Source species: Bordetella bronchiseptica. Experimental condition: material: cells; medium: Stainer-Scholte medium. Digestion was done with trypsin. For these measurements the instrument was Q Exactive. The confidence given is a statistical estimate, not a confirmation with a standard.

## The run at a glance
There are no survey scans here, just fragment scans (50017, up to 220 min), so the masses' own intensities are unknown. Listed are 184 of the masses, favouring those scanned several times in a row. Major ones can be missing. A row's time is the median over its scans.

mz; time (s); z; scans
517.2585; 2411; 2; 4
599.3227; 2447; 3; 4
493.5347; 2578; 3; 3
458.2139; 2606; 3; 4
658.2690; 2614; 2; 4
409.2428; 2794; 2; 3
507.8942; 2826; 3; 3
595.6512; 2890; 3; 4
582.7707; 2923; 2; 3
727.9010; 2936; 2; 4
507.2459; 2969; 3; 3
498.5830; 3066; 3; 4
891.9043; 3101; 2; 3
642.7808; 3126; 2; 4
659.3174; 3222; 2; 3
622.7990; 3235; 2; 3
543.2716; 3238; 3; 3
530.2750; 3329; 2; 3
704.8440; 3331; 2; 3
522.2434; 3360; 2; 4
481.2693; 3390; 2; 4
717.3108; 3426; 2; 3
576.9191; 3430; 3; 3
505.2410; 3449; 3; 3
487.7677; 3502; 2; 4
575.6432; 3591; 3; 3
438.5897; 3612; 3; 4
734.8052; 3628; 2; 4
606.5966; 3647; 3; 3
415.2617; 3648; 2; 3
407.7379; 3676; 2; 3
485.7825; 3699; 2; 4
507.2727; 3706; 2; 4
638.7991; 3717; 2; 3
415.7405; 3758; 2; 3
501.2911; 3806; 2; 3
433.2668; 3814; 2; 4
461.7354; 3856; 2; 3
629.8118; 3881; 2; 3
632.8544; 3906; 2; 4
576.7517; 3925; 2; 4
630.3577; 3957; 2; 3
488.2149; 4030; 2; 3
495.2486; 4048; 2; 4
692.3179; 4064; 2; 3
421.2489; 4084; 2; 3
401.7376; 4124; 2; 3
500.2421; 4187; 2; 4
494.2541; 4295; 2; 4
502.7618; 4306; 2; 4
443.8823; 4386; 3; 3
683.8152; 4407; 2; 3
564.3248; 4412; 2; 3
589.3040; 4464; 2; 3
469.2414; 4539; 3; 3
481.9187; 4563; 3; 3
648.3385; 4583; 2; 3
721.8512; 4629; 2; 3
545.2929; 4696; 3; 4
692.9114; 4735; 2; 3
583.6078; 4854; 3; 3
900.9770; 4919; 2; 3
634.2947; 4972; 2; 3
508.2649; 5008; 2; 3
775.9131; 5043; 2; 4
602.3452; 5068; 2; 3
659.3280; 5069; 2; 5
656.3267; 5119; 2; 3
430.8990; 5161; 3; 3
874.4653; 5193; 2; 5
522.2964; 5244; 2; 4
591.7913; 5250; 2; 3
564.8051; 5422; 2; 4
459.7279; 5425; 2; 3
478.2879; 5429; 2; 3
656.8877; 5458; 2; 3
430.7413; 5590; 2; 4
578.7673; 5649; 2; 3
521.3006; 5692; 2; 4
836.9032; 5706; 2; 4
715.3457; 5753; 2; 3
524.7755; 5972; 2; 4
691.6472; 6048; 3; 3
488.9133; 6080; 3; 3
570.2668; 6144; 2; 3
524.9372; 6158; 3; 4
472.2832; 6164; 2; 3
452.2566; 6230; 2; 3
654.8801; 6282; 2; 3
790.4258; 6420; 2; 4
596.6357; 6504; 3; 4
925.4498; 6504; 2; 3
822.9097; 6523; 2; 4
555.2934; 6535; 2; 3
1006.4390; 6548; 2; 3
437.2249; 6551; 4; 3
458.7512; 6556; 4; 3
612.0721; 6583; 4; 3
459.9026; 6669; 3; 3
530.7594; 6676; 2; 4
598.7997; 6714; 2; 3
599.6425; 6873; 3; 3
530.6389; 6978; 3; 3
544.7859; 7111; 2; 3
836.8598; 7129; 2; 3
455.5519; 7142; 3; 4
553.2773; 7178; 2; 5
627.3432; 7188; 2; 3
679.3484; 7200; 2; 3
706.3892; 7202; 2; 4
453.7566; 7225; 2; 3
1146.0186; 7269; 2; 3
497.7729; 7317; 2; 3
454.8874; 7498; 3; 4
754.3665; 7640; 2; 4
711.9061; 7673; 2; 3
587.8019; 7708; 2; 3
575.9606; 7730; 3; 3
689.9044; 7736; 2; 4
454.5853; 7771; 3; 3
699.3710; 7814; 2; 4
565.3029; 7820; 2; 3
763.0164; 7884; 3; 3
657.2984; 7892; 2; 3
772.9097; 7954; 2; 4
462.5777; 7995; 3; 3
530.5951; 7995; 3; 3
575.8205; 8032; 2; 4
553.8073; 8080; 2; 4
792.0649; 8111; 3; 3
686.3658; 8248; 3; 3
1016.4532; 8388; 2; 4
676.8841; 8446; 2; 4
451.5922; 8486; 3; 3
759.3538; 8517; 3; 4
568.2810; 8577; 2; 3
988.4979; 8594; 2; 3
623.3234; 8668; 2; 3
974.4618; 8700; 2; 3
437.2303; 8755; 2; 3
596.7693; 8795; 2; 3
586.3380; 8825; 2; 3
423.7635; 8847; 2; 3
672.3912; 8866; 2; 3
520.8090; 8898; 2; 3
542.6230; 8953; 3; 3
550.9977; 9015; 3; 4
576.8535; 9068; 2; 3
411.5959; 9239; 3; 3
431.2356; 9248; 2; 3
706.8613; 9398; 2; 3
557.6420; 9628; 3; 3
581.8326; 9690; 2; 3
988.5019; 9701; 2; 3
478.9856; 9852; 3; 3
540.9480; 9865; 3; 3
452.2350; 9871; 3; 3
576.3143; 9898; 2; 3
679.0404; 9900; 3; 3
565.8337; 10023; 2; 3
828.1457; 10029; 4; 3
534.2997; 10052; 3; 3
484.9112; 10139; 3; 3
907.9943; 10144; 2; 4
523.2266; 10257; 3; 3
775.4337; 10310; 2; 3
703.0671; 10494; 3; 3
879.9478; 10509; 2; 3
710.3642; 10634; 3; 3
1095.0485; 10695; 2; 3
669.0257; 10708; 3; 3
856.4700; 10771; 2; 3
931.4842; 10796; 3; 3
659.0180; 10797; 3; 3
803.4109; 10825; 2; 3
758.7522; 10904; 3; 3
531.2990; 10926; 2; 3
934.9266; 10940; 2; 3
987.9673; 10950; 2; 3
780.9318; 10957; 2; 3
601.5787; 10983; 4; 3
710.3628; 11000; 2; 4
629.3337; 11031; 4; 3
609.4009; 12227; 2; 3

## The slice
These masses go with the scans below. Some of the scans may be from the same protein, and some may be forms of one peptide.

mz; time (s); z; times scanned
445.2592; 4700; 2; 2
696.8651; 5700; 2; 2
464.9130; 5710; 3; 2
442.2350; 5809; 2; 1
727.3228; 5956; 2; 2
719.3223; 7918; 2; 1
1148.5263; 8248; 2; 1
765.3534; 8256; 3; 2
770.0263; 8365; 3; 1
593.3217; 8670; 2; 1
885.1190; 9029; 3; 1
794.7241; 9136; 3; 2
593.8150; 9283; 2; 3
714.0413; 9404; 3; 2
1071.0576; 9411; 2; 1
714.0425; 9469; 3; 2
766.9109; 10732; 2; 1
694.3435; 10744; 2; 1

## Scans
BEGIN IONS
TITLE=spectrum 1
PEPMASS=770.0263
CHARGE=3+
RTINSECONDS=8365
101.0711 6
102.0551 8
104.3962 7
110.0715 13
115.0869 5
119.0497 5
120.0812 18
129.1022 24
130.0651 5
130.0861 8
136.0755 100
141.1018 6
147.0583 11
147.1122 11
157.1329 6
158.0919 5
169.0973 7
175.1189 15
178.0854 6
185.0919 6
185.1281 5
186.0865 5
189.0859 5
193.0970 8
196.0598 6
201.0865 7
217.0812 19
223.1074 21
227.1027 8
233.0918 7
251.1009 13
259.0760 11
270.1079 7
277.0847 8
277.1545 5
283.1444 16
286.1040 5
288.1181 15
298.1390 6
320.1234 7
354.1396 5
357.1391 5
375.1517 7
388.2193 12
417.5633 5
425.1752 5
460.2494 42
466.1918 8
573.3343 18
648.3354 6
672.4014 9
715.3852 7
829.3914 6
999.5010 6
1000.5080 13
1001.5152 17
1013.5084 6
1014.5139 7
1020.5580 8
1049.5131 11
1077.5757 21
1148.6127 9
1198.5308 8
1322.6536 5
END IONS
Ions assigned: 136.0755 = Y immonium; 460.2494 = y4; 223.1074 = a2; 1077.5757 = y10; 217.0812 = int. SE; 573.3343 = y5; 175.1189 = y1; 288.1181 = int. SEA; 251.1009 = b2; 110.0715 = H immonium; 672.4014 = y6; 1148.6127 = y11; 1020.5580 = y9; 102.0551 = E immonium; 320.1234 = b3-H2O; 375.1517 = int. SSEA; 201.0865 = int. EA; 233.0918 = b2-H2O; 270.1079 = int. SEA-H2O; 829.3914 = y15²⁺; 157.1329 = int. AL-CO; 158.0919 = y1-NH3; 189.0859 = int. TS; 1322.6536 = y12; 185.1281 = int. AL
Ranking: {"YSSEALGDYC(pam)AGPNHVLPTSR": "90%"}
From: Histidinol dehydrogenase (hisD, Q7WDY4)

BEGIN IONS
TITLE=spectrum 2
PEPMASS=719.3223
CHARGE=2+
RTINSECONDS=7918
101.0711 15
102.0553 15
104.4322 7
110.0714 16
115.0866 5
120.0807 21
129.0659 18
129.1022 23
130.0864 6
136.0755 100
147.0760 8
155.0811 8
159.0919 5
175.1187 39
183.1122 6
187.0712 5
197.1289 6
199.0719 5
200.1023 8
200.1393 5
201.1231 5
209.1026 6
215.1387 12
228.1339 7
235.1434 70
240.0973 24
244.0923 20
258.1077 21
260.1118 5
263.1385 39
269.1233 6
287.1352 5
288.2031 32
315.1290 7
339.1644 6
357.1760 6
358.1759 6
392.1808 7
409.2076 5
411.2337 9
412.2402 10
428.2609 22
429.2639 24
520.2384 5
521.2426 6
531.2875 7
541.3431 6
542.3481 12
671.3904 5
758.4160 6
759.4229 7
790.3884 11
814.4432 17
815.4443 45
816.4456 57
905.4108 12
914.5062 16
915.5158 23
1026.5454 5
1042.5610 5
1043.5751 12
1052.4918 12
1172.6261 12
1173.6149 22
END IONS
Ions assigned: 175.1187 = y1; 120.0807 = F immonium; 244.0923 = b3; 102.0553 = E immonium; 905.4108 = y9; 790.3884 = y8; 315.1290 = b4; 531.2875 = y5; 187.0712 = b2; 287.1352 = y2-NH3
Ranking: {"ADGAAFDAGMGGIER": "90%"}
From: Cell division protein ZipA (L490_3584, A0ABR4RJH0)

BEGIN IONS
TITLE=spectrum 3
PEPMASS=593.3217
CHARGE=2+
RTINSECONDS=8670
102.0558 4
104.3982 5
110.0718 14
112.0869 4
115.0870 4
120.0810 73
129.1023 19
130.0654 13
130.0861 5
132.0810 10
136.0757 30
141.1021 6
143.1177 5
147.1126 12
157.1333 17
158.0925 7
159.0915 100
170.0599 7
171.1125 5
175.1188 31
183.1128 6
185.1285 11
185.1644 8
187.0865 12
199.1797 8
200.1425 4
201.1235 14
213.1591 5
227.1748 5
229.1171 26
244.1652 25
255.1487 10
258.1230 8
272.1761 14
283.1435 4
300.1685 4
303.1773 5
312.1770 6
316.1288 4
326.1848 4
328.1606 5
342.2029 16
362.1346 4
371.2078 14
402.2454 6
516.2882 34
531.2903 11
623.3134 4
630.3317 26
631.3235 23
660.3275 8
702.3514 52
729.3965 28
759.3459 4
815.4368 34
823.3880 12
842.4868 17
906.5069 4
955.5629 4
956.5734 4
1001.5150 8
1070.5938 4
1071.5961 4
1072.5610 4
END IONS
Ions assigned: 159.0915 = W immonium; 702.3514 = y7; 516.2882 = y5; 815.4368 = y8; 175.1188 = y1; 157.1333 = a2; 371.2078 = b3; 185.1285 = b2; 1001.5150 = y9; 158.0925 = y1-NH3; 402.2454 = y4; 1072.5610 = y10; 112.0869 = R-NH3 immonium
Ranking: {"LAWLADNGAVR": "99%"}
From: Cell division protein ZipA (L490_3584, A0ABR4RJH0)
Probably co-isolated: LDILVNNVGAR, 2+, precursor 592.34. Ions: 229.1171 = b2; 303.1773 = y3; 342.2029 = b3; 630.3317 = y6; 729.3965 = y7; 842.4868 = y8; 955.5629 = y9; 1070.5938 = y10

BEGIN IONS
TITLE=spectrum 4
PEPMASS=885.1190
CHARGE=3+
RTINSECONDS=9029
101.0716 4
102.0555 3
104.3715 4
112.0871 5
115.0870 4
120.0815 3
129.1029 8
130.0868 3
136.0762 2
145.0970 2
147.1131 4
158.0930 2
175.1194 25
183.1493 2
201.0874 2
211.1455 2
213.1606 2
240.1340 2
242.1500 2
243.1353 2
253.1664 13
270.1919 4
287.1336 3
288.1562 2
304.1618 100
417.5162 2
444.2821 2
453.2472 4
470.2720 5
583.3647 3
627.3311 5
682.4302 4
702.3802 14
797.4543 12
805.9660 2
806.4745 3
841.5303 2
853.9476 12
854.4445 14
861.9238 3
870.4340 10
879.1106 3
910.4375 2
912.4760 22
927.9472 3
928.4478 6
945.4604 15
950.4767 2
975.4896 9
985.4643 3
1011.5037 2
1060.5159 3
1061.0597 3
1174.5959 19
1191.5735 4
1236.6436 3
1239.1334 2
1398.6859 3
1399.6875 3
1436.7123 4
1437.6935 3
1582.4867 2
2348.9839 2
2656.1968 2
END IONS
Ions assigned: 304.1618 = y2; 175.1194 = y1; 912.4760 = b8; 1174.5959 = b22²⁺; 945.4604 = y9; 702.3802 = y6; 854.4445 = b15²⁺ isotope; 253.1664 = b2-NH3; 797.4543 = b7; 853.9476 = b15²⁺; 870.4340 = y16²⁺; 975.4896 = b18²⁺; 928.4478 = y9-NH3; 112.0871 = R-NH3 immonium; 627.3311 = b11²⁺; 470.2720 = b4; 101.0716 = Q immonium; 453.2472 = b4-NH3; 1191.5735 = y22²⁺; 682.4302 = b6; 270.1919 = b2; 985.4643 = y18²⁺; 1399.6875 = y13 isotope; 1236.6436 = b11-NH3; 927.9472 = y17²⁺; 102.0555 = E immonium; 583.3647 = b5; 861.9238 = y16-NH3²⁺; 1398.6859 = y13; 287.1336 = y2-NH3; 1239.1334 = b23²⁺; 213.1606 = int. LV; 243.1353 = int. EL; 158.0930 = y1-NH3; 242.1500 = int. LQ; 183.1493 = int. PL-CO; 211.1455 = int. PL; 201.0874 = int. AE
Ranking: {"LRAELVDDQGRPLQDGADAVIDER via the M+2 peak": "90%"}
From: Cell division protein ZipA (L490_3584, A0ABR4RJH0)

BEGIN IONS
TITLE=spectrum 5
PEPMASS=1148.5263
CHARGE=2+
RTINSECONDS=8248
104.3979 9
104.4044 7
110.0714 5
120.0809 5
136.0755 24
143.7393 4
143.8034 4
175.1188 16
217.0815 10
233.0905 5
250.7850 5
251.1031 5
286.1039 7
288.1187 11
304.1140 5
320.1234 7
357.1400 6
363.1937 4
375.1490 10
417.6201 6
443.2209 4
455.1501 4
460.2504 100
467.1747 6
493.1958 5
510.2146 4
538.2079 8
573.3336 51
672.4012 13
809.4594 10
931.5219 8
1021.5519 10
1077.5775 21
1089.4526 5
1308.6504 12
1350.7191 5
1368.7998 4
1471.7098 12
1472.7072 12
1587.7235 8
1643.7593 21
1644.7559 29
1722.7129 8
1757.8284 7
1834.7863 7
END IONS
Ions assigned: 460.2504 = y4; 573.3336 = y5; 1644.7559 = y15 isotope; 136.0755 = Y immonium; 1077.5775 = y10; 1643.7593 = y15; 175.1188 = y1; 672.4012 = y6; 1472.7072 = y13 isotope; 1471.7098 = y13; 1308.6504 = y12; 288.1187 = int. SEA; 217.0815 = int. SE; 375.1490 = int. SSEA; 809.4594 = y7; 538.2079 = b5; 1834.7863 = b17; 320.1234 = b3-H2O; 286.1039 = int. SSE-H2O; 467.1747 = b4; 233.0905 = b2-H2O; 304.1140 = int. SSE; 251.1031 = b2; 110.0714 = H immonium; 510.2146 = a5; 443.2209 = y4-NH3; 363.1937 = y3
Ranking: {"YSSEALGDYC(cam)AGPNHVLPTSR via the M+2 peak": "85%", "YSSEALGDYC(cam)AGPN(deam)HVLPTSR via the M+1 peak": "10%"}
The 1 Da shift has two readings: isotope or deamidation.
From: Histidinol dehydrogenase (hisD, Q7WDY4)

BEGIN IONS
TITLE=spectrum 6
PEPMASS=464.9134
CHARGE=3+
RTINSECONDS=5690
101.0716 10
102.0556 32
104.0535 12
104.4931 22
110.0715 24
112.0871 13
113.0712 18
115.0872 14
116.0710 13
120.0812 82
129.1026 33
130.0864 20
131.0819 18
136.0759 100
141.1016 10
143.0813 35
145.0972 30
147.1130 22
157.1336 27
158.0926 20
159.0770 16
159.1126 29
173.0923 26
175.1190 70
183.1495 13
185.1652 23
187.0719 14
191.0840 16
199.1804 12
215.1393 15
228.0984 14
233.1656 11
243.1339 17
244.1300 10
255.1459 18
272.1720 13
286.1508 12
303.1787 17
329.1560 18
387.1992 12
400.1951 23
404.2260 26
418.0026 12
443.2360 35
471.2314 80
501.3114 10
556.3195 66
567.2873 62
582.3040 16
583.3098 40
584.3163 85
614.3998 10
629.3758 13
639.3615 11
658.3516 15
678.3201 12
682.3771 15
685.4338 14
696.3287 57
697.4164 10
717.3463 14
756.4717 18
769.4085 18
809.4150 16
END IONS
Ions assigned: 136.0759 = Y immonium; 584.3163 = b6; 471.2314 = b5; 175.1190 = y1; 556.3195 = a6; 567.2873 = y4; 696.3287 = y5; 443.2360 = a5; 102.0556 = E immonium; 404.2260 = y3; 400.1951 = b4; 158.0926 = y1-NH3; 329.1560 = b3; 303.1787 = y2; 809.4150 = y6; 112.0871 = R-NH3 immonium; 286.1508 = y2-NH3; 387.1992 = y3-NH3; 678.3201 = y5-H2O; 101.0716 = Q immonium
Ranking: {"RGDAALLEYTQR": "99%"}
From: Histidinol dehydrogenase (hisD, Q7WDY4)

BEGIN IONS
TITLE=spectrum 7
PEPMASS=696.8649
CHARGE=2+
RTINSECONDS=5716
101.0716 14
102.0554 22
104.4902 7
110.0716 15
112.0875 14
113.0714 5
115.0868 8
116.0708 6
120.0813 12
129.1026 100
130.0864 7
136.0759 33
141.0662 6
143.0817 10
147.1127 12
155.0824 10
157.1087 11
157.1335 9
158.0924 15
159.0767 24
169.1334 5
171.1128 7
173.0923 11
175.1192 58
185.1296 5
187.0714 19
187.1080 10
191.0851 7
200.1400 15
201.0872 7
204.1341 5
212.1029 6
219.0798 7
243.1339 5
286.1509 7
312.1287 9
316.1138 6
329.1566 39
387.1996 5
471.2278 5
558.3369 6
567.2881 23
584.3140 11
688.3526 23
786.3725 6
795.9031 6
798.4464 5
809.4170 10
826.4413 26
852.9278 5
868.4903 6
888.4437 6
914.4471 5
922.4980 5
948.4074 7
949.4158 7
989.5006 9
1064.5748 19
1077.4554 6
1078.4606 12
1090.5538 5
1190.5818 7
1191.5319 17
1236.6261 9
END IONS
Same neutral mass as scan 6, at another charge and at about the same time. Recurring here: that scan's b3, b5, b6, y1, y4 and y6.
Ions assigned: 175.1192 = y1; 329.1566 = b3; 136.0759 = Y immonium; 826.4413 = b8; 567.2881 = y4; 688.3526 = prec-NH3²⁺; 102.0554 = E immonium; 1064.5748 = y9; 158.0924 = y1-NH3; 112.0875 = R-NH3 immonium; 101.0716 = Q immonium; 584.3140 = b6; 157.1087 = y1-H2O; 809.4170 = y6; 989.5006 = b9; 312.1287 = b3-NH3; 1236.6261 = y11; 286.1509 = y2-NH3; 1090.5538 = b10; 471.2278 = b5; 387.1996 = y3-NH3; 798.4464 = a8; 922.4980 = y7
Ranking: {"RGDAALLEYTQR": "99%"}
From: Histidinol dehydrogenase (hisD, Q7WDY4)

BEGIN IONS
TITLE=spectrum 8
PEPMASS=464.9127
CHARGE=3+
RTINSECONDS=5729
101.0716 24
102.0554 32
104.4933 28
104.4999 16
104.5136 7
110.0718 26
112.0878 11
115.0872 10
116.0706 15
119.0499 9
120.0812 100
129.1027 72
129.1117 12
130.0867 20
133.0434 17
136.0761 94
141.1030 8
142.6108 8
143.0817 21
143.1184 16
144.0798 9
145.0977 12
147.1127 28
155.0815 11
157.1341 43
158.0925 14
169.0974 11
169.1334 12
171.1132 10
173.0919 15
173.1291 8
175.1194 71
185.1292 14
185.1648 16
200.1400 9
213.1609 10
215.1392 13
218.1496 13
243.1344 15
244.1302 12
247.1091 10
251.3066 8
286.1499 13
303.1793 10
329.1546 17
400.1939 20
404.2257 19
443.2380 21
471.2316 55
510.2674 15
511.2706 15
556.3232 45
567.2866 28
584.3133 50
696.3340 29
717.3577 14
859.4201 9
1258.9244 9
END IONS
The same neutral mass as scan 7, in a different charge state and at about the same time. Recurring here: scan 7's b3, b5, b6, y1 and y4.
Ions assigned: 136.0761 = Y immonium; 175.1194 = y1; 471.2316 = b5; 584.3133 = b6; 556.3232 = a6; 102.0554 = E immonium; 696.3340 = y5; 567.2866 = y4; 101.0716 = Q immonium; 443.2380 = a5; 400.1939 = b4; 404.2257 = y3; 329.1546 = b3; 158.0925 = y1-NH3; 286.1499 = y2-NH3; 129.1117 = a1; 112.0878 = R-NH3 immonium; 303.1793 = y2
Ranking: {"RGDAALLEYTQR": "99%"}
From: Histidinol dehydrogenase (hisD, Q7WDY4)

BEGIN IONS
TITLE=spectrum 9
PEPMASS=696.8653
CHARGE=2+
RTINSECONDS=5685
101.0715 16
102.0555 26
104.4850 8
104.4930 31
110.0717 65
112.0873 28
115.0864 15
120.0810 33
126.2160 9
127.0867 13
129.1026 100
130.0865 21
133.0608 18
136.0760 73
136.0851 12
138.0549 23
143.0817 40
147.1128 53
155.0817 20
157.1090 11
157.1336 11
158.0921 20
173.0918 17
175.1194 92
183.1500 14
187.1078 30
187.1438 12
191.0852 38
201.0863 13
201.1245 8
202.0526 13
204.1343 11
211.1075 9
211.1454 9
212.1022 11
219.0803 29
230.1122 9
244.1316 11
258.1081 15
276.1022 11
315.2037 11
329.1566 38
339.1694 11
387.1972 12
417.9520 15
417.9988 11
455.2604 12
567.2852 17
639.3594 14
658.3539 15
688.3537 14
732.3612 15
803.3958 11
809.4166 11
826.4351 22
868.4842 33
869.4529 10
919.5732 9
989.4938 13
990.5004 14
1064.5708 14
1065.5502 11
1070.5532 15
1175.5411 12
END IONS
Same neutral mass as scan 8, in a different charge state. Recurring here: scan 8's b3, y1 and y4.
Ions assigned: 175.1194 = y1; 136.0760 = Y immonium; 329.1566 = b3; 112.0873 = R-NH3 immonium; 102.0555 = E immonium; 826.4351 = b8; 158.0921 = y1-NH3; 567.2852 = y4; 101.0715 = Q immonium; 258.1081 = int. DAA; 688.3537 = prec-NH3²⁺; 1064.5708 = y9; 990.5004 = b9 isotope; 989.4938 = b9; 387.1972 = y3-NH3; 809.4166 = y6; 157.1090 = y1-H2O
Ranking: {"RGDAALLEYTQR": "90%"}
From: Histidinol dehydrogenase (hisD, Q7WDY4)

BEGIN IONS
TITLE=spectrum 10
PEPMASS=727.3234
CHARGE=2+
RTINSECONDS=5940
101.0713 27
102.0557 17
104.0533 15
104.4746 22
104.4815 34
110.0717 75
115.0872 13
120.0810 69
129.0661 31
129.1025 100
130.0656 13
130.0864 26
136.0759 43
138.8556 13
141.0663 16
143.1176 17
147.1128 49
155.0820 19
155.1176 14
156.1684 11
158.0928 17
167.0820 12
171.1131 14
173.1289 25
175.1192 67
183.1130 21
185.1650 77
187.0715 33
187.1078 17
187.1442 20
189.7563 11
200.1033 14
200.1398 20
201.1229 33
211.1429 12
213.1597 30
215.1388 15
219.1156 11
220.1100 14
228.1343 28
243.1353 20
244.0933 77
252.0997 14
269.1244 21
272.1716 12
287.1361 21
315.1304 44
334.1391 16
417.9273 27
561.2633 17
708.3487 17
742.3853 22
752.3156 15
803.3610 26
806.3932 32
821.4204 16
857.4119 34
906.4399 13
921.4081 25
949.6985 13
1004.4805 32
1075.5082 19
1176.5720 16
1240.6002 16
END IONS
Relative to scan 2, the neutral mass is about 16.00 Da heavier. The peaks in common include that scan's b2, b3, b4 and y1. Moved by the same mass: scan 2's y9 to 921.4081.
Ions assigned: 244.0933 = b3; 120.0810 = F immonium; 175.1192 = y1; 315.1304 = b4; 857.4119 = y9-CH4SO; 187.0715 = b2; 1004.4805 = y10-CH4SO; 228.1343 = int. GGI; 921.4081 = y9; 742.3853 = y8-CH4SO; 287.1361 = y2-NH3; 158.0928 = y1-NH3; 102.0557 = E immonium; 334.1391 = int. AFD; 104.0533 = M immonium; 200.1033 = int. GAA
Ranking: {"ADGAAFDAGM(ox)GGIER": "90%"}
From: Cell division protein ZipA (L490_3584, A0ABR4RJH0)

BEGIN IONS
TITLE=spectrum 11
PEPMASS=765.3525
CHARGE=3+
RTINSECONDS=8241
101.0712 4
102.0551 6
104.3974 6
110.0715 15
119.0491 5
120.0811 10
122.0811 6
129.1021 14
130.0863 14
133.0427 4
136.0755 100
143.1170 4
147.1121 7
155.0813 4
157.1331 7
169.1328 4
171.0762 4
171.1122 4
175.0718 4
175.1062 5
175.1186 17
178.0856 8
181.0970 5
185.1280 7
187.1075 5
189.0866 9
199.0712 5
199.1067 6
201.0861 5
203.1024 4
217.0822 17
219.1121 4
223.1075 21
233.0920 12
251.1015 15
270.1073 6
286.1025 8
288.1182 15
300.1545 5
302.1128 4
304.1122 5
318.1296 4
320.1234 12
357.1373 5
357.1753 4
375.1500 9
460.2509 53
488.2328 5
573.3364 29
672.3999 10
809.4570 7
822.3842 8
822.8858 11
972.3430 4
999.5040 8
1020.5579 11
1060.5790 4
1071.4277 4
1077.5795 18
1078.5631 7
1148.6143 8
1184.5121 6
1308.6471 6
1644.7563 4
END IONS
Relative to scan 1, this peptide measures about 14.02 Da lighter. The peaks in common include that scan's b2, y1, y4, y5, y6, y9, y10 and y11. Moved by the same mass, divided by the ion's charge: scan 1's y12 to 1308.6471, y15²⁺ to 822.3842.
Ions assigned: 136.0755 = Y immonium; 460.2509 = y4; 573.3364 = y5; 223.1075 = a2; 1077.5795 = y10; 217.0822 = int. SE; 175.1186 = y1; 288.1182 = int. SEA; 251.1015 = b2; 110.0715 = H immonium; 233.0920 = b2-H2O; 320.1234 = b3-H2O; 822.8858 = y15²⁺ isotope; 1020.5579 = y9; 672.3999 = y6; 189.0866 = int. TS; 375.1500 = int. SSEA; 1148.6143 = y11; 822.3842 = y15²⁺; 286.1025 = int. SSE-H2O; 185.1280 = int. AL; 157.1331 = int. AL-CO; 809.4570 = y7; 1308.6471 = y12; 102.0551 = E immonium; 199.1067 = int. PT; 270.1073 = int. SEA-H2O; 199.0712 = int. SE-H2O; 304.1122 = int. SSE; 181.0970 = int. PT-H2O; 201.0861 = int. EA; 171.0762 = int. TS-H2O; 155.0813 = int. GP; 171.1122 = int. LG; 175.0718 = int. SS; 133.0427 = C(cam) immonium; 143.1170 = int. LG-CO; 357.1753 = int. ALGD
Ranking: {"YSSEALGDYC(cam)AGPNHVLPTSR": "99%"}
From: Histidinol dehydrogenase (hisD, Q7WDY4)

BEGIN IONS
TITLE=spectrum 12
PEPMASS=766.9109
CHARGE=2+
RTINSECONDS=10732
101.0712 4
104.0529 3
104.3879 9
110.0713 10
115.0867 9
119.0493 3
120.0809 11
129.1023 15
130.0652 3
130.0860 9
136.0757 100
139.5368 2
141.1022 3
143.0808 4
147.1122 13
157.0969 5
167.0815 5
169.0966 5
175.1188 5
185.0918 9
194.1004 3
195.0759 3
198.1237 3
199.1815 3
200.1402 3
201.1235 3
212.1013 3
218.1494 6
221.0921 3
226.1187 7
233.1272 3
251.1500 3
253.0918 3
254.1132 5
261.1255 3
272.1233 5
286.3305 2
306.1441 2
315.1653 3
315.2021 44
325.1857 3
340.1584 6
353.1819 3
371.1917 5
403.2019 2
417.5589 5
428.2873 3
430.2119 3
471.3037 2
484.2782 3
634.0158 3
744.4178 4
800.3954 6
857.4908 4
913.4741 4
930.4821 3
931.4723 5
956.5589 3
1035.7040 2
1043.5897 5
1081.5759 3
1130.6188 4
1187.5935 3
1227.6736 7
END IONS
Ions assigned: 136.0757 = Y immonium; 315.2021 = y3; 129.1023 = y1-H2O; 147.1122 = y1; 185.0918 = int. PS; 130.0860 = y1-NH3; 115.0867 = a2; 1227.6736 = y12; 218.1494 = y2; 1043.5897 = y10; 167.0815 = int. PS-H2O; 254.1132 = int. PSS-H2O; 371.1917 = int. PSSV; 157.0969 = int. PS-CO; 169.0966 = int. PA; 272.1233 = int. PSS; 143.0808 = b2; 857.4908 = y8; 1130.6188 = y11; 201.1235 = y2-NH3; 428.2873 = y4; 141.1022 = int. PA-CO; 430.2119 = int. LMNA; 956.5589 = y9; 200.1402 = y2-H2O; 104.0529 = M immonium; 484.2782 = int. PSSVL; 306.1441 = b3
Ranking: {"AAYPSSVLMNAIPAK": "99%"}
From: Histidinol dehydrogenase (hisD, Q7WDY4)

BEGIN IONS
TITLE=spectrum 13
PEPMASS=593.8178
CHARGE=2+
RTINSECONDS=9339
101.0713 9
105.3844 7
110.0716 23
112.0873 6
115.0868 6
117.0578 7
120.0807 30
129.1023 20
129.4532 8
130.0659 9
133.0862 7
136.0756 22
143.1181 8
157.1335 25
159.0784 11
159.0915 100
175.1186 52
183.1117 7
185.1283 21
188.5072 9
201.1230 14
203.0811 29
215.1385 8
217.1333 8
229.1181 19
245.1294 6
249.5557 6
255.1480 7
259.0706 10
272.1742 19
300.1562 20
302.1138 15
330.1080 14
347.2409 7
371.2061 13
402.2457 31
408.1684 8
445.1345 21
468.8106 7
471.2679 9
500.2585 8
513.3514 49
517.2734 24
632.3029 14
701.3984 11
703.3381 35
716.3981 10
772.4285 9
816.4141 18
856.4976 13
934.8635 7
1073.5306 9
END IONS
Compared with scan 3, this peptide measures about 0.99 Da heavier. Shared peaks include scan 3's b2, b3, y1 and y4. Shifted by that mass: that scan's y5 to 517.2734, y7 to 703.3381, y8 to 816.4141, y10 to 1073.5306.
Ions assigned: 159.0915 = W immonium; 175.1186 = y1; 703.3381 = y7; 402.2457 = y4; 157.1335 = a2; 517.2734 = y5; 185.1283 = b2; 300.1562 = int. LAD; 816.4141 = y8; 632.3029 = y6; 371.2061 = b3; 1073.5306 = y10; 112.0873 = R-NH3 immonium
Ranking: {"LAWLADN(deam)GAVR": "99%"}
From: Cell division protein ZipA (L490_3584, A0ABR4RJH0)

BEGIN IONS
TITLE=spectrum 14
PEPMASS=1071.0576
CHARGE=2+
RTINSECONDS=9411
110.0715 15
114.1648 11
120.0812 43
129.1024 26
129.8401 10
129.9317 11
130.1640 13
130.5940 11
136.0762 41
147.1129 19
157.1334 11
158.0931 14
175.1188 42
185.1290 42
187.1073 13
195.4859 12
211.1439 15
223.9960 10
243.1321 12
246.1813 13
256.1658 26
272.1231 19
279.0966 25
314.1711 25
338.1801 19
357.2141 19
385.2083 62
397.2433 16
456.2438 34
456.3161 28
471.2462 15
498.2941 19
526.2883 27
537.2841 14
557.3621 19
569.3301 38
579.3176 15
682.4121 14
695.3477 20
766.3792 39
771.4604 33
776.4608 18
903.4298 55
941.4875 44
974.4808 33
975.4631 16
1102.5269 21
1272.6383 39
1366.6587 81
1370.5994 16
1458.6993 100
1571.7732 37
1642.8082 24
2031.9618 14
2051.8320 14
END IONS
Ions assigned: 1458.6993 = y14; 385.2083 = b4; 903.4298 = y8; 175.1188 = y1; 185.1290 = b2; 136.0762 = Y immonium; 1272.6383 = y12; 766.3792 = y7; 569.3301 = b6; 1571.7732 = y15; 974.4808 = y9; 256.1658 = b3; 314.1711 = int. AEL; 1642.8082 = y16; 1102.5269 = y10; 695.3477 = y6; 357.2141 = a4; 338.1801 = y2; 272.1231 = int. AAE; 498.2941 = b5; 110.0715 = H immonium; 158.0931 = y1-NH3; 682.4121 = b7; 537.2841 = y4; 243.1321 = int. EL; 157.1334 = a2
Ranking: {"IAAELALGEGLQAHAASAQYR via the M+1 peak": "99%"}
From: Histidinol dehydrogenase (hisD, Q7WDY4)

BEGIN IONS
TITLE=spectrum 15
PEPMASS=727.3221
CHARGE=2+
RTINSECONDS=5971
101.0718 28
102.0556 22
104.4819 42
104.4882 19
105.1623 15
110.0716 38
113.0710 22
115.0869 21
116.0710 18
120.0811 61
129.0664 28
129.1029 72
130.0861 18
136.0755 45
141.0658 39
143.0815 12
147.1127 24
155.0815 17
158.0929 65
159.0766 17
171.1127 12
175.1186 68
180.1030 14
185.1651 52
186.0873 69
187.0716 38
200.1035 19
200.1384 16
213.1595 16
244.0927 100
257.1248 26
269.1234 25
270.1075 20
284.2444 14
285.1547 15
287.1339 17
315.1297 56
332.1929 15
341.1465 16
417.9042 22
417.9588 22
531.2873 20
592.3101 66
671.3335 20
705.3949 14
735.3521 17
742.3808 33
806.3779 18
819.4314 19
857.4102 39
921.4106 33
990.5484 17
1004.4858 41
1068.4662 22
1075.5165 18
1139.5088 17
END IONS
The same precursor as scan 10. Recurring here: that scan's b2, b3, b4, y1 and y9.
Ions assigned: 244.0927 = b3; 175.1186 = y1; 158.0929 = y1-NH3; 120.0811 = F immonium; 315.1297 = b4; 857.4102 = y9-CH4SO; 187.0716 = b2; 742.3808 = y8-CH4SO; 921.4106 = y9; 1068.4662 = y10; 102.0556 = E immonium; 531.2873 = y5; 200.1035 = int. GAA; 1075.5165 = y11-CH4SO; 806.3779 = y8; 735.3521 = y7; 159.0766 = a2; 1139.5088 = y11; 287.1339 = y2-NH3
Ranking: {"ADGAAFDAGM(ox)GGIER": "99%"}
From: Cell division protein ZipA (L490_3584, A0ABR4RJH0)

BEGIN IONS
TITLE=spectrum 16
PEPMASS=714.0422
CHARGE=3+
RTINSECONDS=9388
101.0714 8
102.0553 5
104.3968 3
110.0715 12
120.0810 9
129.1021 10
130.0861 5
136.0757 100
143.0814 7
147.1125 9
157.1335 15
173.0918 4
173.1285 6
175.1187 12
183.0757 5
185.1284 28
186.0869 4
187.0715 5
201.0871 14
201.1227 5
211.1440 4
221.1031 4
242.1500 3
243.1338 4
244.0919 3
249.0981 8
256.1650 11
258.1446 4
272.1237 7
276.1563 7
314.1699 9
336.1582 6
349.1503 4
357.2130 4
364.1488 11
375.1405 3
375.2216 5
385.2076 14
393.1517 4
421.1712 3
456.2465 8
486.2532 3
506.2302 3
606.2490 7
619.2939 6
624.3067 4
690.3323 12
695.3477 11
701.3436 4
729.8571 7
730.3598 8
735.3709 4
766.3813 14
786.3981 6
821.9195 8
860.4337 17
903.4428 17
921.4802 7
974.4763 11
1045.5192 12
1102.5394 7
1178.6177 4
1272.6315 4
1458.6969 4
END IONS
Ions assigned: 136.0757 = Y immonium; 185.1284 = b2; 903.4428 = y8; 157.1335 = a2; 766.3813 = y7; 201.0871 = int. AE; 385.2076 = b4; 110.0715 = H immonium; 175.1187 = y1; 974.4763 = y9; 256.1650 = b3; 695.3477 = y6; 314.1699 = int. AEL; 730.3598 = y14²⁺ isotope; 821.9195 = y16²⁺; 101.0714 = Q immonium; 143.0814 = int. AA; 1102.5394 = y10; 272.1237 = int. AAE; 729.8571 = y14²⁺; 786.3981 = y15²⁺; 102.0553 = E immonium; 183.0757 = int. AE-H2O; 187.0715 = int. GE; 357.2130 = a4; 173.0918 = int. AE-CO; 243.1338 = int. EL; 624.3067 = y5; 1458.6969 = y14; 1272.6315 = y12; 701.3436 = y13²⁺; 244.0919 = int. GEG; 242.1500 = int. LQ
Ranking: {"IAAELALGEGLQAHAASAQYR": "99%"}
From: Histidinol dehydrogenase (hisD, Q7WDY4)

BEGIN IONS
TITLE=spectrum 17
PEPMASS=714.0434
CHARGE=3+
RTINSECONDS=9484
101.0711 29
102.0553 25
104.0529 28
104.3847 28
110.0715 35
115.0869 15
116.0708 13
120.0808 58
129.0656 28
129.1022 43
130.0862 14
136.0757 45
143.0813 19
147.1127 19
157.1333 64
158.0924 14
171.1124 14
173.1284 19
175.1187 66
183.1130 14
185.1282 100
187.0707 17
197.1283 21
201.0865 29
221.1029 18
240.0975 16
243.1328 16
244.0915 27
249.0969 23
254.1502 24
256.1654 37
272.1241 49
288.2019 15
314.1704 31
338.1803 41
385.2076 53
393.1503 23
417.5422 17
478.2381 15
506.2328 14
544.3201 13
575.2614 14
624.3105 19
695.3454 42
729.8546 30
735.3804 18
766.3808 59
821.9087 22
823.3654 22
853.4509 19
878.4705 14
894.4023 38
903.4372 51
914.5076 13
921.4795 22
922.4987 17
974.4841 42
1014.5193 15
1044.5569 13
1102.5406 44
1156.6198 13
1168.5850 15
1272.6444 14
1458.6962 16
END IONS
The same precursor as scan 16, but 2 min later. Shared peaks include scan 16's y7, y8, y9, y10, y12, y14, y14²⁺ and y16²⁺.
Ions assigned: 185.1282 = b2; 175.1187 = y1; 157.1333 = a2; 766.3808 = y7; 385.2076 = b4; 903.4372 = y8; 272.1241 = int. AAE; 136.0757 = Y immonium; 1102.5406 = y10; 974.4841 = y9; 695.3454 = y6; 338.1803 = y2; 256.1654 = b3; 110.0715 = H immonium; 314.1704 = int. AEL; 729.8546 = y14²⁺; 101.0711 = Q immonium; 201.0865 = int. AE; 244.0915 = int. GEG; 102.0553 = E immonium; 821.9087 = y16²⁺; 143.0813 = int. AA; 624.3105 = y5; 187.0707 = int. GE; 243.1328 = int. EL; 1458.6962 = y14; 115.0869 = int. AA-CO; 171.1124 = int. LG; 1272.6444 = y12; 158.0924 = y1-NH3; 878.4705 = y17²⁺
Ranking: {"IAAELALGEGLQAHAASAQYR": "99%"}
From: Histidinol dehydrogenase (hisD, Q7WDY4)

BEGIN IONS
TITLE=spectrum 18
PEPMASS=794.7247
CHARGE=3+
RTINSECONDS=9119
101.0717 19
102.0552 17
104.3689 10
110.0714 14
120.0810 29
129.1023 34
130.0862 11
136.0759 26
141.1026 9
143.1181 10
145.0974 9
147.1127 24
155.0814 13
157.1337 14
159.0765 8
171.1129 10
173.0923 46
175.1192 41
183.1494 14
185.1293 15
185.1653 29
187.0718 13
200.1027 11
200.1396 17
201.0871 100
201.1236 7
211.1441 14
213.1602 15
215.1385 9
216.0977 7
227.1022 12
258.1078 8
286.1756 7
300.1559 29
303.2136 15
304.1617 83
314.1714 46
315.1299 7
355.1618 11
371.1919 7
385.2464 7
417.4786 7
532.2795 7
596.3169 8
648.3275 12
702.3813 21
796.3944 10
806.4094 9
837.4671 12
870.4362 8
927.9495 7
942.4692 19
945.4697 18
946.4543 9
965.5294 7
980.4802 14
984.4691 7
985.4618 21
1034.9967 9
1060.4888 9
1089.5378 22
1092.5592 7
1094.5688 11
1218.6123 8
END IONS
Ions assigned: 201.0871 = b2; 304.1617 = y2; 173.0923 = a2; 314.1714 = b3; 175.1192 = y1; 185.1653 = int. LV-CO; 702.3813 = y6; 985.4618 = y18²⁺; 101.0717 = Q immonium; 945.4697 = y9; 102.0552 = E immonium; 213.1602 = int. LV; 183.1494 = int. PL-CO; 211.1441 = int. PL; 187.0718 = int. AD; 143.1181 = int. AV-CO; 171.1129 = int. AV; 1060.4888 = y10; 1034.9967 = y19²⁺; 806.4094 = y15²⁺; 870.4362 = y16²⁺; 258.1078 = int. ADA; 159.0765 = int. AD-CO; 984.4691 = b9; 927.9495 = y17²⁺; 532.2795 = y4; 286.1756 = a3; 315.1299 = int. GADA
Ranking: {"AELVDDQGRPLQDGADAVIDER": "99%"}
From: Cell division protein ZipA (L490_3584, A0ABR4RJH0)
Probably co-isolated: LADAQFFFETDRK, 2+, precursor 794.39. Ions: 147.1127 = y1; 185.1293 = b2; 300.1559 = b3; 303.2136 = y2; 371.1919 = b4; 648.3275 = y5; 942.4692 = y7; 1089.5378 = y8

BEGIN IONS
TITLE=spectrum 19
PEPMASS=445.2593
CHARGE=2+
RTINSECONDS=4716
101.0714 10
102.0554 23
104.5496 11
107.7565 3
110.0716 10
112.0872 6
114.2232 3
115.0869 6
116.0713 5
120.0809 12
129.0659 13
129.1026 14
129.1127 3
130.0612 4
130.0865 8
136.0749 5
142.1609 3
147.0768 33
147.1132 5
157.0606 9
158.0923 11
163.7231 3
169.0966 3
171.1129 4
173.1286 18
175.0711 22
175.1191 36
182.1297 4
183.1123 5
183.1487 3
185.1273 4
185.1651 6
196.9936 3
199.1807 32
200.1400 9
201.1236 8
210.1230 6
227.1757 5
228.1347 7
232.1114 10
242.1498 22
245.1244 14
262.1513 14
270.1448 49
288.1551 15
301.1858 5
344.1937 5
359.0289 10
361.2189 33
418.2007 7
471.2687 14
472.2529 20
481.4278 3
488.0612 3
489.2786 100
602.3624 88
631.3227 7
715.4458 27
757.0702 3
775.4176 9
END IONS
Ions assigned: 489.2786 = y4; 602.3624 = y5; 270.1448 = b3-H2O; 175.1191 = y1; 147.0768 = a2; 361.2189 = y3; 199.1807 = int. LI-CO; 715.4458 = y6; 175.0711 = b2; 242.1498 = int. IQ; 472.2529 = y4-NH3; 173.1286 = int. SL-CO; 288.1551 = b3; 262.1513 = y2; 471.2687 = y4-H2O; 245.1244 = y2-NH3; 158.0923 = y1-NH3; 101.0714 = Q immonium; 200.1400 = int. QV-CO; 157.0606 = b2-H2O; 201.1236 = int. SL; 228.1347 = int. QV; 112.0872 = R-NH3 immonium; 183.1123 = int. SL-H2O; 227.1757 = int. LI; 344.1937 = y3-NH3; 129.1127 = R immonium
Ranking: {"SSLIQVSR": "99%"}
From: Histidinol dehydrogenase (hisD, Q7WDY4)

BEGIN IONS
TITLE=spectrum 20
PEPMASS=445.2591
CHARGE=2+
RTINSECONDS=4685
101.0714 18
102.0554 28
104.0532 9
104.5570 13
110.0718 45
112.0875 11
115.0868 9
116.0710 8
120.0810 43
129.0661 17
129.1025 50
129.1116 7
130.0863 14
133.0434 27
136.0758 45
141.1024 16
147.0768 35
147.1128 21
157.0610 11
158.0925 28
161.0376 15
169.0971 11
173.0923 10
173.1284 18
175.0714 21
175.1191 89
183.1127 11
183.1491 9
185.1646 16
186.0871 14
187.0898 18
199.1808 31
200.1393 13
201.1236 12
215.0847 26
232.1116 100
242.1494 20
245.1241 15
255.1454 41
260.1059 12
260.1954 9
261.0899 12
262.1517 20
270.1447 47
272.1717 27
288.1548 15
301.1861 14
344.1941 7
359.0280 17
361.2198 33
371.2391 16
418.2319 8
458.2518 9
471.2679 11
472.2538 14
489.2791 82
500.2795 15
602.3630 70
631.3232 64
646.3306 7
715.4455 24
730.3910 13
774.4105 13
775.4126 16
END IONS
Same precursor as scan 19. Recurring here: that scan's b2, b3, y1, y2, y3, y4, y5 and y6.
Ions assigned: 175.1191 = y1; 489.2791 = y4; 602.3630 = y5; 270.1447 = b3-H2O; 147.0768 = a2; 361.2198 = y3; 158.0925 = y1-NH3; 715.4455 = y6; 175.0714 = b2; 262.1517 = y2; 101.0714 = Q immonium; 245.1241 = y2-NH3; 288.1548 = b3; 472.2538 = y4-NH3; 112.0875 = R-NH3 immonium; 157.0610 = b2-H2O; 471.2679 = y4-H2O; 344.1941 = y3-NH3
Ranking: {"SSLIQVSR": "99%"}
From: Histidinol dehydrogenase (hisD, Q7WDY4)
Probably co-isolated: C(cam)VMEVPR, 2+, precursor 445.72. Ions: 260.1059 = b2; 272.1717 = y2; 371.2391 = y3; 500.2795 = y4; 631.3232 = y5; 730.3910 = y6

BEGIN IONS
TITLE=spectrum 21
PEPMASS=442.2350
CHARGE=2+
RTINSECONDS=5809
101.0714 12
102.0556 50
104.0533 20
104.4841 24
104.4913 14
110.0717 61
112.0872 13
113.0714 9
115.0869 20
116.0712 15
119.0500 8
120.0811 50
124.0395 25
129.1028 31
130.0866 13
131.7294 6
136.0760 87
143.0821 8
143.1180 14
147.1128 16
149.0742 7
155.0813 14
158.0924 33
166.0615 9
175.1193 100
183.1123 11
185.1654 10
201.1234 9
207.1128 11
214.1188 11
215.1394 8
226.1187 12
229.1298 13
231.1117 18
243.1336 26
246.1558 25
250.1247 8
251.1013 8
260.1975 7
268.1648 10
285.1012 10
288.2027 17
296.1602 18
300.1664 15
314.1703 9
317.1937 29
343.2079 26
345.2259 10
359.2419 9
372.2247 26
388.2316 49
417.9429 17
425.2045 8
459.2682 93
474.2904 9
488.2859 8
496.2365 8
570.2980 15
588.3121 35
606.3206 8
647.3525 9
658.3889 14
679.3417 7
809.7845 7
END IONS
Ions assigned: 175.1193 = y1; 459.2682 = y5; 102.0556 = E immonium; 388.2316 = y4; 588.3121 = y6; 158.0924 = y1-NH3; 317.1937 = y3; 246.1558 = y2; 296.1602 = b3; 300.1664 = y3-NH3; 570.2980 = y6-H2O; 155.0813 = a2; 229.1298 = y2-NH3; 112.0872 = R-NH3 immonium; 101.0714 = Q immonium; 214.1188 = int. AAA; 268.1648 = a3; 314.1703 = int. ALE; 496.2365 = b5; 425.2045 = b4
Ranking: {"(pyro)-QALEAAAAR": "99%"}
From: Histidinol dehydrogenase (hisD, Q7WDY4)

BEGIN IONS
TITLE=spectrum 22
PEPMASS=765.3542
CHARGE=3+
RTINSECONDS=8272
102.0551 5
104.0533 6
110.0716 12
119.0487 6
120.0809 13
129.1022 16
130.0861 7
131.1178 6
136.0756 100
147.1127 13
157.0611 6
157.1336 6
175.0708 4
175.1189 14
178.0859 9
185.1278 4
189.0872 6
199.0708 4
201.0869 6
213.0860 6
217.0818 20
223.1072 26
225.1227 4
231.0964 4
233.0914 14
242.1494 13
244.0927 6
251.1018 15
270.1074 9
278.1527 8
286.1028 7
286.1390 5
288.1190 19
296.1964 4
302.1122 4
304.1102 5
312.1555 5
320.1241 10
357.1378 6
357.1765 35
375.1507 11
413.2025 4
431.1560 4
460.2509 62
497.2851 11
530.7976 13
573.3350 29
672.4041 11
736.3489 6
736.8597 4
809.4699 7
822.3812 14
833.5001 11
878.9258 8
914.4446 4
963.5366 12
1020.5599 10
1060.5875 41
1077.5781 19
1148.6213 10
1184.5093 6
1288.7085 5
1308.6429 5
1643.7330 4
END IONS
The same precursor as scan 11. Shared peaks include that scan's y5, y6, y7, y9, y10, y11, y12 and y15²⁺.
Ions assigned: 136.0756 = Y immonium; 460.2509 = y4; 573.3350 = y5; 223.1072 = a2; 217.0818 = int. SE; 1077.5781 = y10; 288.1190 = int. SEA; 251.1018 = b2; 822.3812 = y15²⁺; 233.0914 = b2-H2O; 175.1189 = y1; 110.0716 = H immonium; 672.4041 = y6; 375.1507 = int. SSEA; 320.1241 = b3-H2O; 1020.5599 = y9; 1148.6213 = y11; 270.1074 = int. SEA-H2O; 878.9258 = y16²⁺; 809.4699 = y7; 201.0869 = int. EA; 189.0872 = int. TS; 157.1336 = int. AL-CO; 157.0611 = int. SS-H2O; 1308.6429 = y12; 286.1390 = int. LGD; 102.0551 = E immonium; 914.4446 = y17²⁺; 199.0708 = int. SE-H2O; 175.0708 = int. SS; 185.1278 = int. AL
Ranking: {"YSSEALGDYC(cam)AGPNHVLPTSR": "99%"}
From: Histidinol dehydrogenase (hisD, Q7WDY4)
Probably co-isolated: LQDLPPAAQVPGPAR, 2+, precursor 765.42. Ions: 242.1494 = b2; 357.1765 = b3; 497.2851 = y5; 963.5366 = y10; 1060.5875 = y11

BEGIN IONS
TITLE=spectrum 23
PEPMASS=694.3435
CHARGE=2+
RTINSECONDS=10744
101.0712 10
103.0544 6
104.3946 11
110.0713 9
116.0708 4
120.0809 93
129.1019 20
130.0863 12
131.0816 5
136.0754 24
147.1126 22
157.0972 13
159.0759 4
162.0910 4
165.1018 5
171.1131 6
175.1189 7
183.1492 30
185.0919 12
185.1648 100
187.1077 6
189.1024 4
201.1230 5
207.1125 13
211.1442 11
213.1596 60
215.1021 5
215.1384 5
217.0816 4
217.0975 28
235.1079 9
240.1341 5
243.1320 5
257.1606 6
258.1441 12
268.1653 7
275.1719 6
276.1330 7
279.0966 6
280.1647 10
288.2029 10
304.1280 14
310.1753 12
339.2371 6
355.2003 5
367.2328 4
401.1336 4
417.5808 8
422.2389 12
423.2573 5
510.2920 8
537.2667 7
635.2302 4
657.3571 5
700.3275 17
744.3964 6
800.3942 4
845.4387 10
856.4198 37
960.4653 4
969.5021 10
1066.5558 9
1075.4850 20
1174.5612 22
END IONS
Ions assigned: 120.0809 = F immonium; 856.4198 = y7; 217.0975 = b2-H2O; 136.0754 = Y immonium; 147.1126 = y1; 129.1019 = y1-H2O; 700.3275 = y5; 304.1280 = b3-H2O; 207.1125 = a2; 422.2389 = y3; 258.1441 = y2-NH3; 130.0863 = y1-NH3; 969.5021 = y8; 101.0712 = Q immonium; 1066.5558 = y9; 235.1079 = b2; 268.1653 = int. PLG; 537.2667 = y4; 257.1606 = y2-H2O; 275.1719 = y2; 355.2003 = int. SPLG; 367.2328 = int. PLGV
Ranking: {"FSSPLGVYDFQK": "90%"}
From: Histidinol dehydrogenase (hisD, Q7WDY4)
Probably co-isolated: VLVDDTSFSLYK, 2+, precursor 693.86. Ions: 213.1596 = b2; 310.1753 = y2; 423.2573 = y3; 510.2920 = y4; 657.3571 = y5; 744.3964 = y6; 845.4387 = y7; 960.4653 = y8; 1174.5612 = y10

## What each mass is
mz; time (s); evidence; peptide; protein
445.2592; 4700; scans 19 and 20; SSLIQVSR; hisD
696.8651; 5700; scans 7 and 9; RGDAALLEYTQR; hisD
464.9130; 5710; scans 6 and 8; RGDAALLEYTQR; hisD
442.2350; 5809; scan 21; (pyro)-QALEAAAAR; hisD
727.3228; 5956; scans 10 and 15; ADGAAFDAGM(ox)GGIER; Cell division protein ZipA (A0ABR4RJH0)
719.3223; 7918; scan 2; ADGAAFDAGMGGIER; Cell division protein ZipA (A0ABR4RJH0)
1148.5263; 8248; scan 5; YSSEALGDYC(cam)AGPNHVLPTSR via the M+2 peak; hisD
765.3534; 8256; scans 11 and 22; YSSEALGDYC(cam)AGPNHVLPTSR; hisD
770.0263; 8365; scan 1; YSSEALGDYC(pam)AGPNHVLPTSR; hisD
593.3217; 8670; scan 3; LAWLADNGAVR; Cell division protein ZipA (A0ABR4RJH0)
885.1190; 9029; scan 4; LRAELVDDQGRPLQDGADAVIDER via the M+2 peak; Cell division protein ZipA (A0ABR4RJH0)
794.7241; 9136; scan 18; AELVDDQGRPLQDGADAVIDER; Cell division protein ZipA (A0ABR4RJH0)
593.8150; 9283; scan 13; LAWLADN(deam)GAVR; Cell division protein ZipA (A0ABR4RJH0)
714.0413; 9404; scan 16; IAAELALGEGLQAHAASAQYR; hisD
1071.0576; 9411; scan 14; IAAELALGEGLQAHAASAQYR via the M+1 peak; hisD
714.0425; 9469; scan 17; IAAELALGEGLQAHAASAQYR; hisD
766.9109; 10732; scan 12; AAYPSSVLMNAIPAK; hisD
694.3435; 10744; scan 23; FSSPLGVYDFQK; hisD

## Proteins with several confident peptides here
- Scans 1, 5, 6, 7, 8, 9, 11, 12, 14, 16, 17, 19, 20, 21, 22 and 23: 7 peptides of Histidinol dehydrogenase (hisD, Q7WDY4). These scans cover residues 52-63, 95-103, 145-159, 363-383, 387-398, 400-407 and 416-436 of its 440 residues.
- Scans 2, 3, 4, 10, 13, 15 and 18: 4 peptides of Cell division protein ZipA (L490_3584, A0ABR4RJH0). These scans cover residues 243-253, 259-273 and 304-327 of its 352 residues.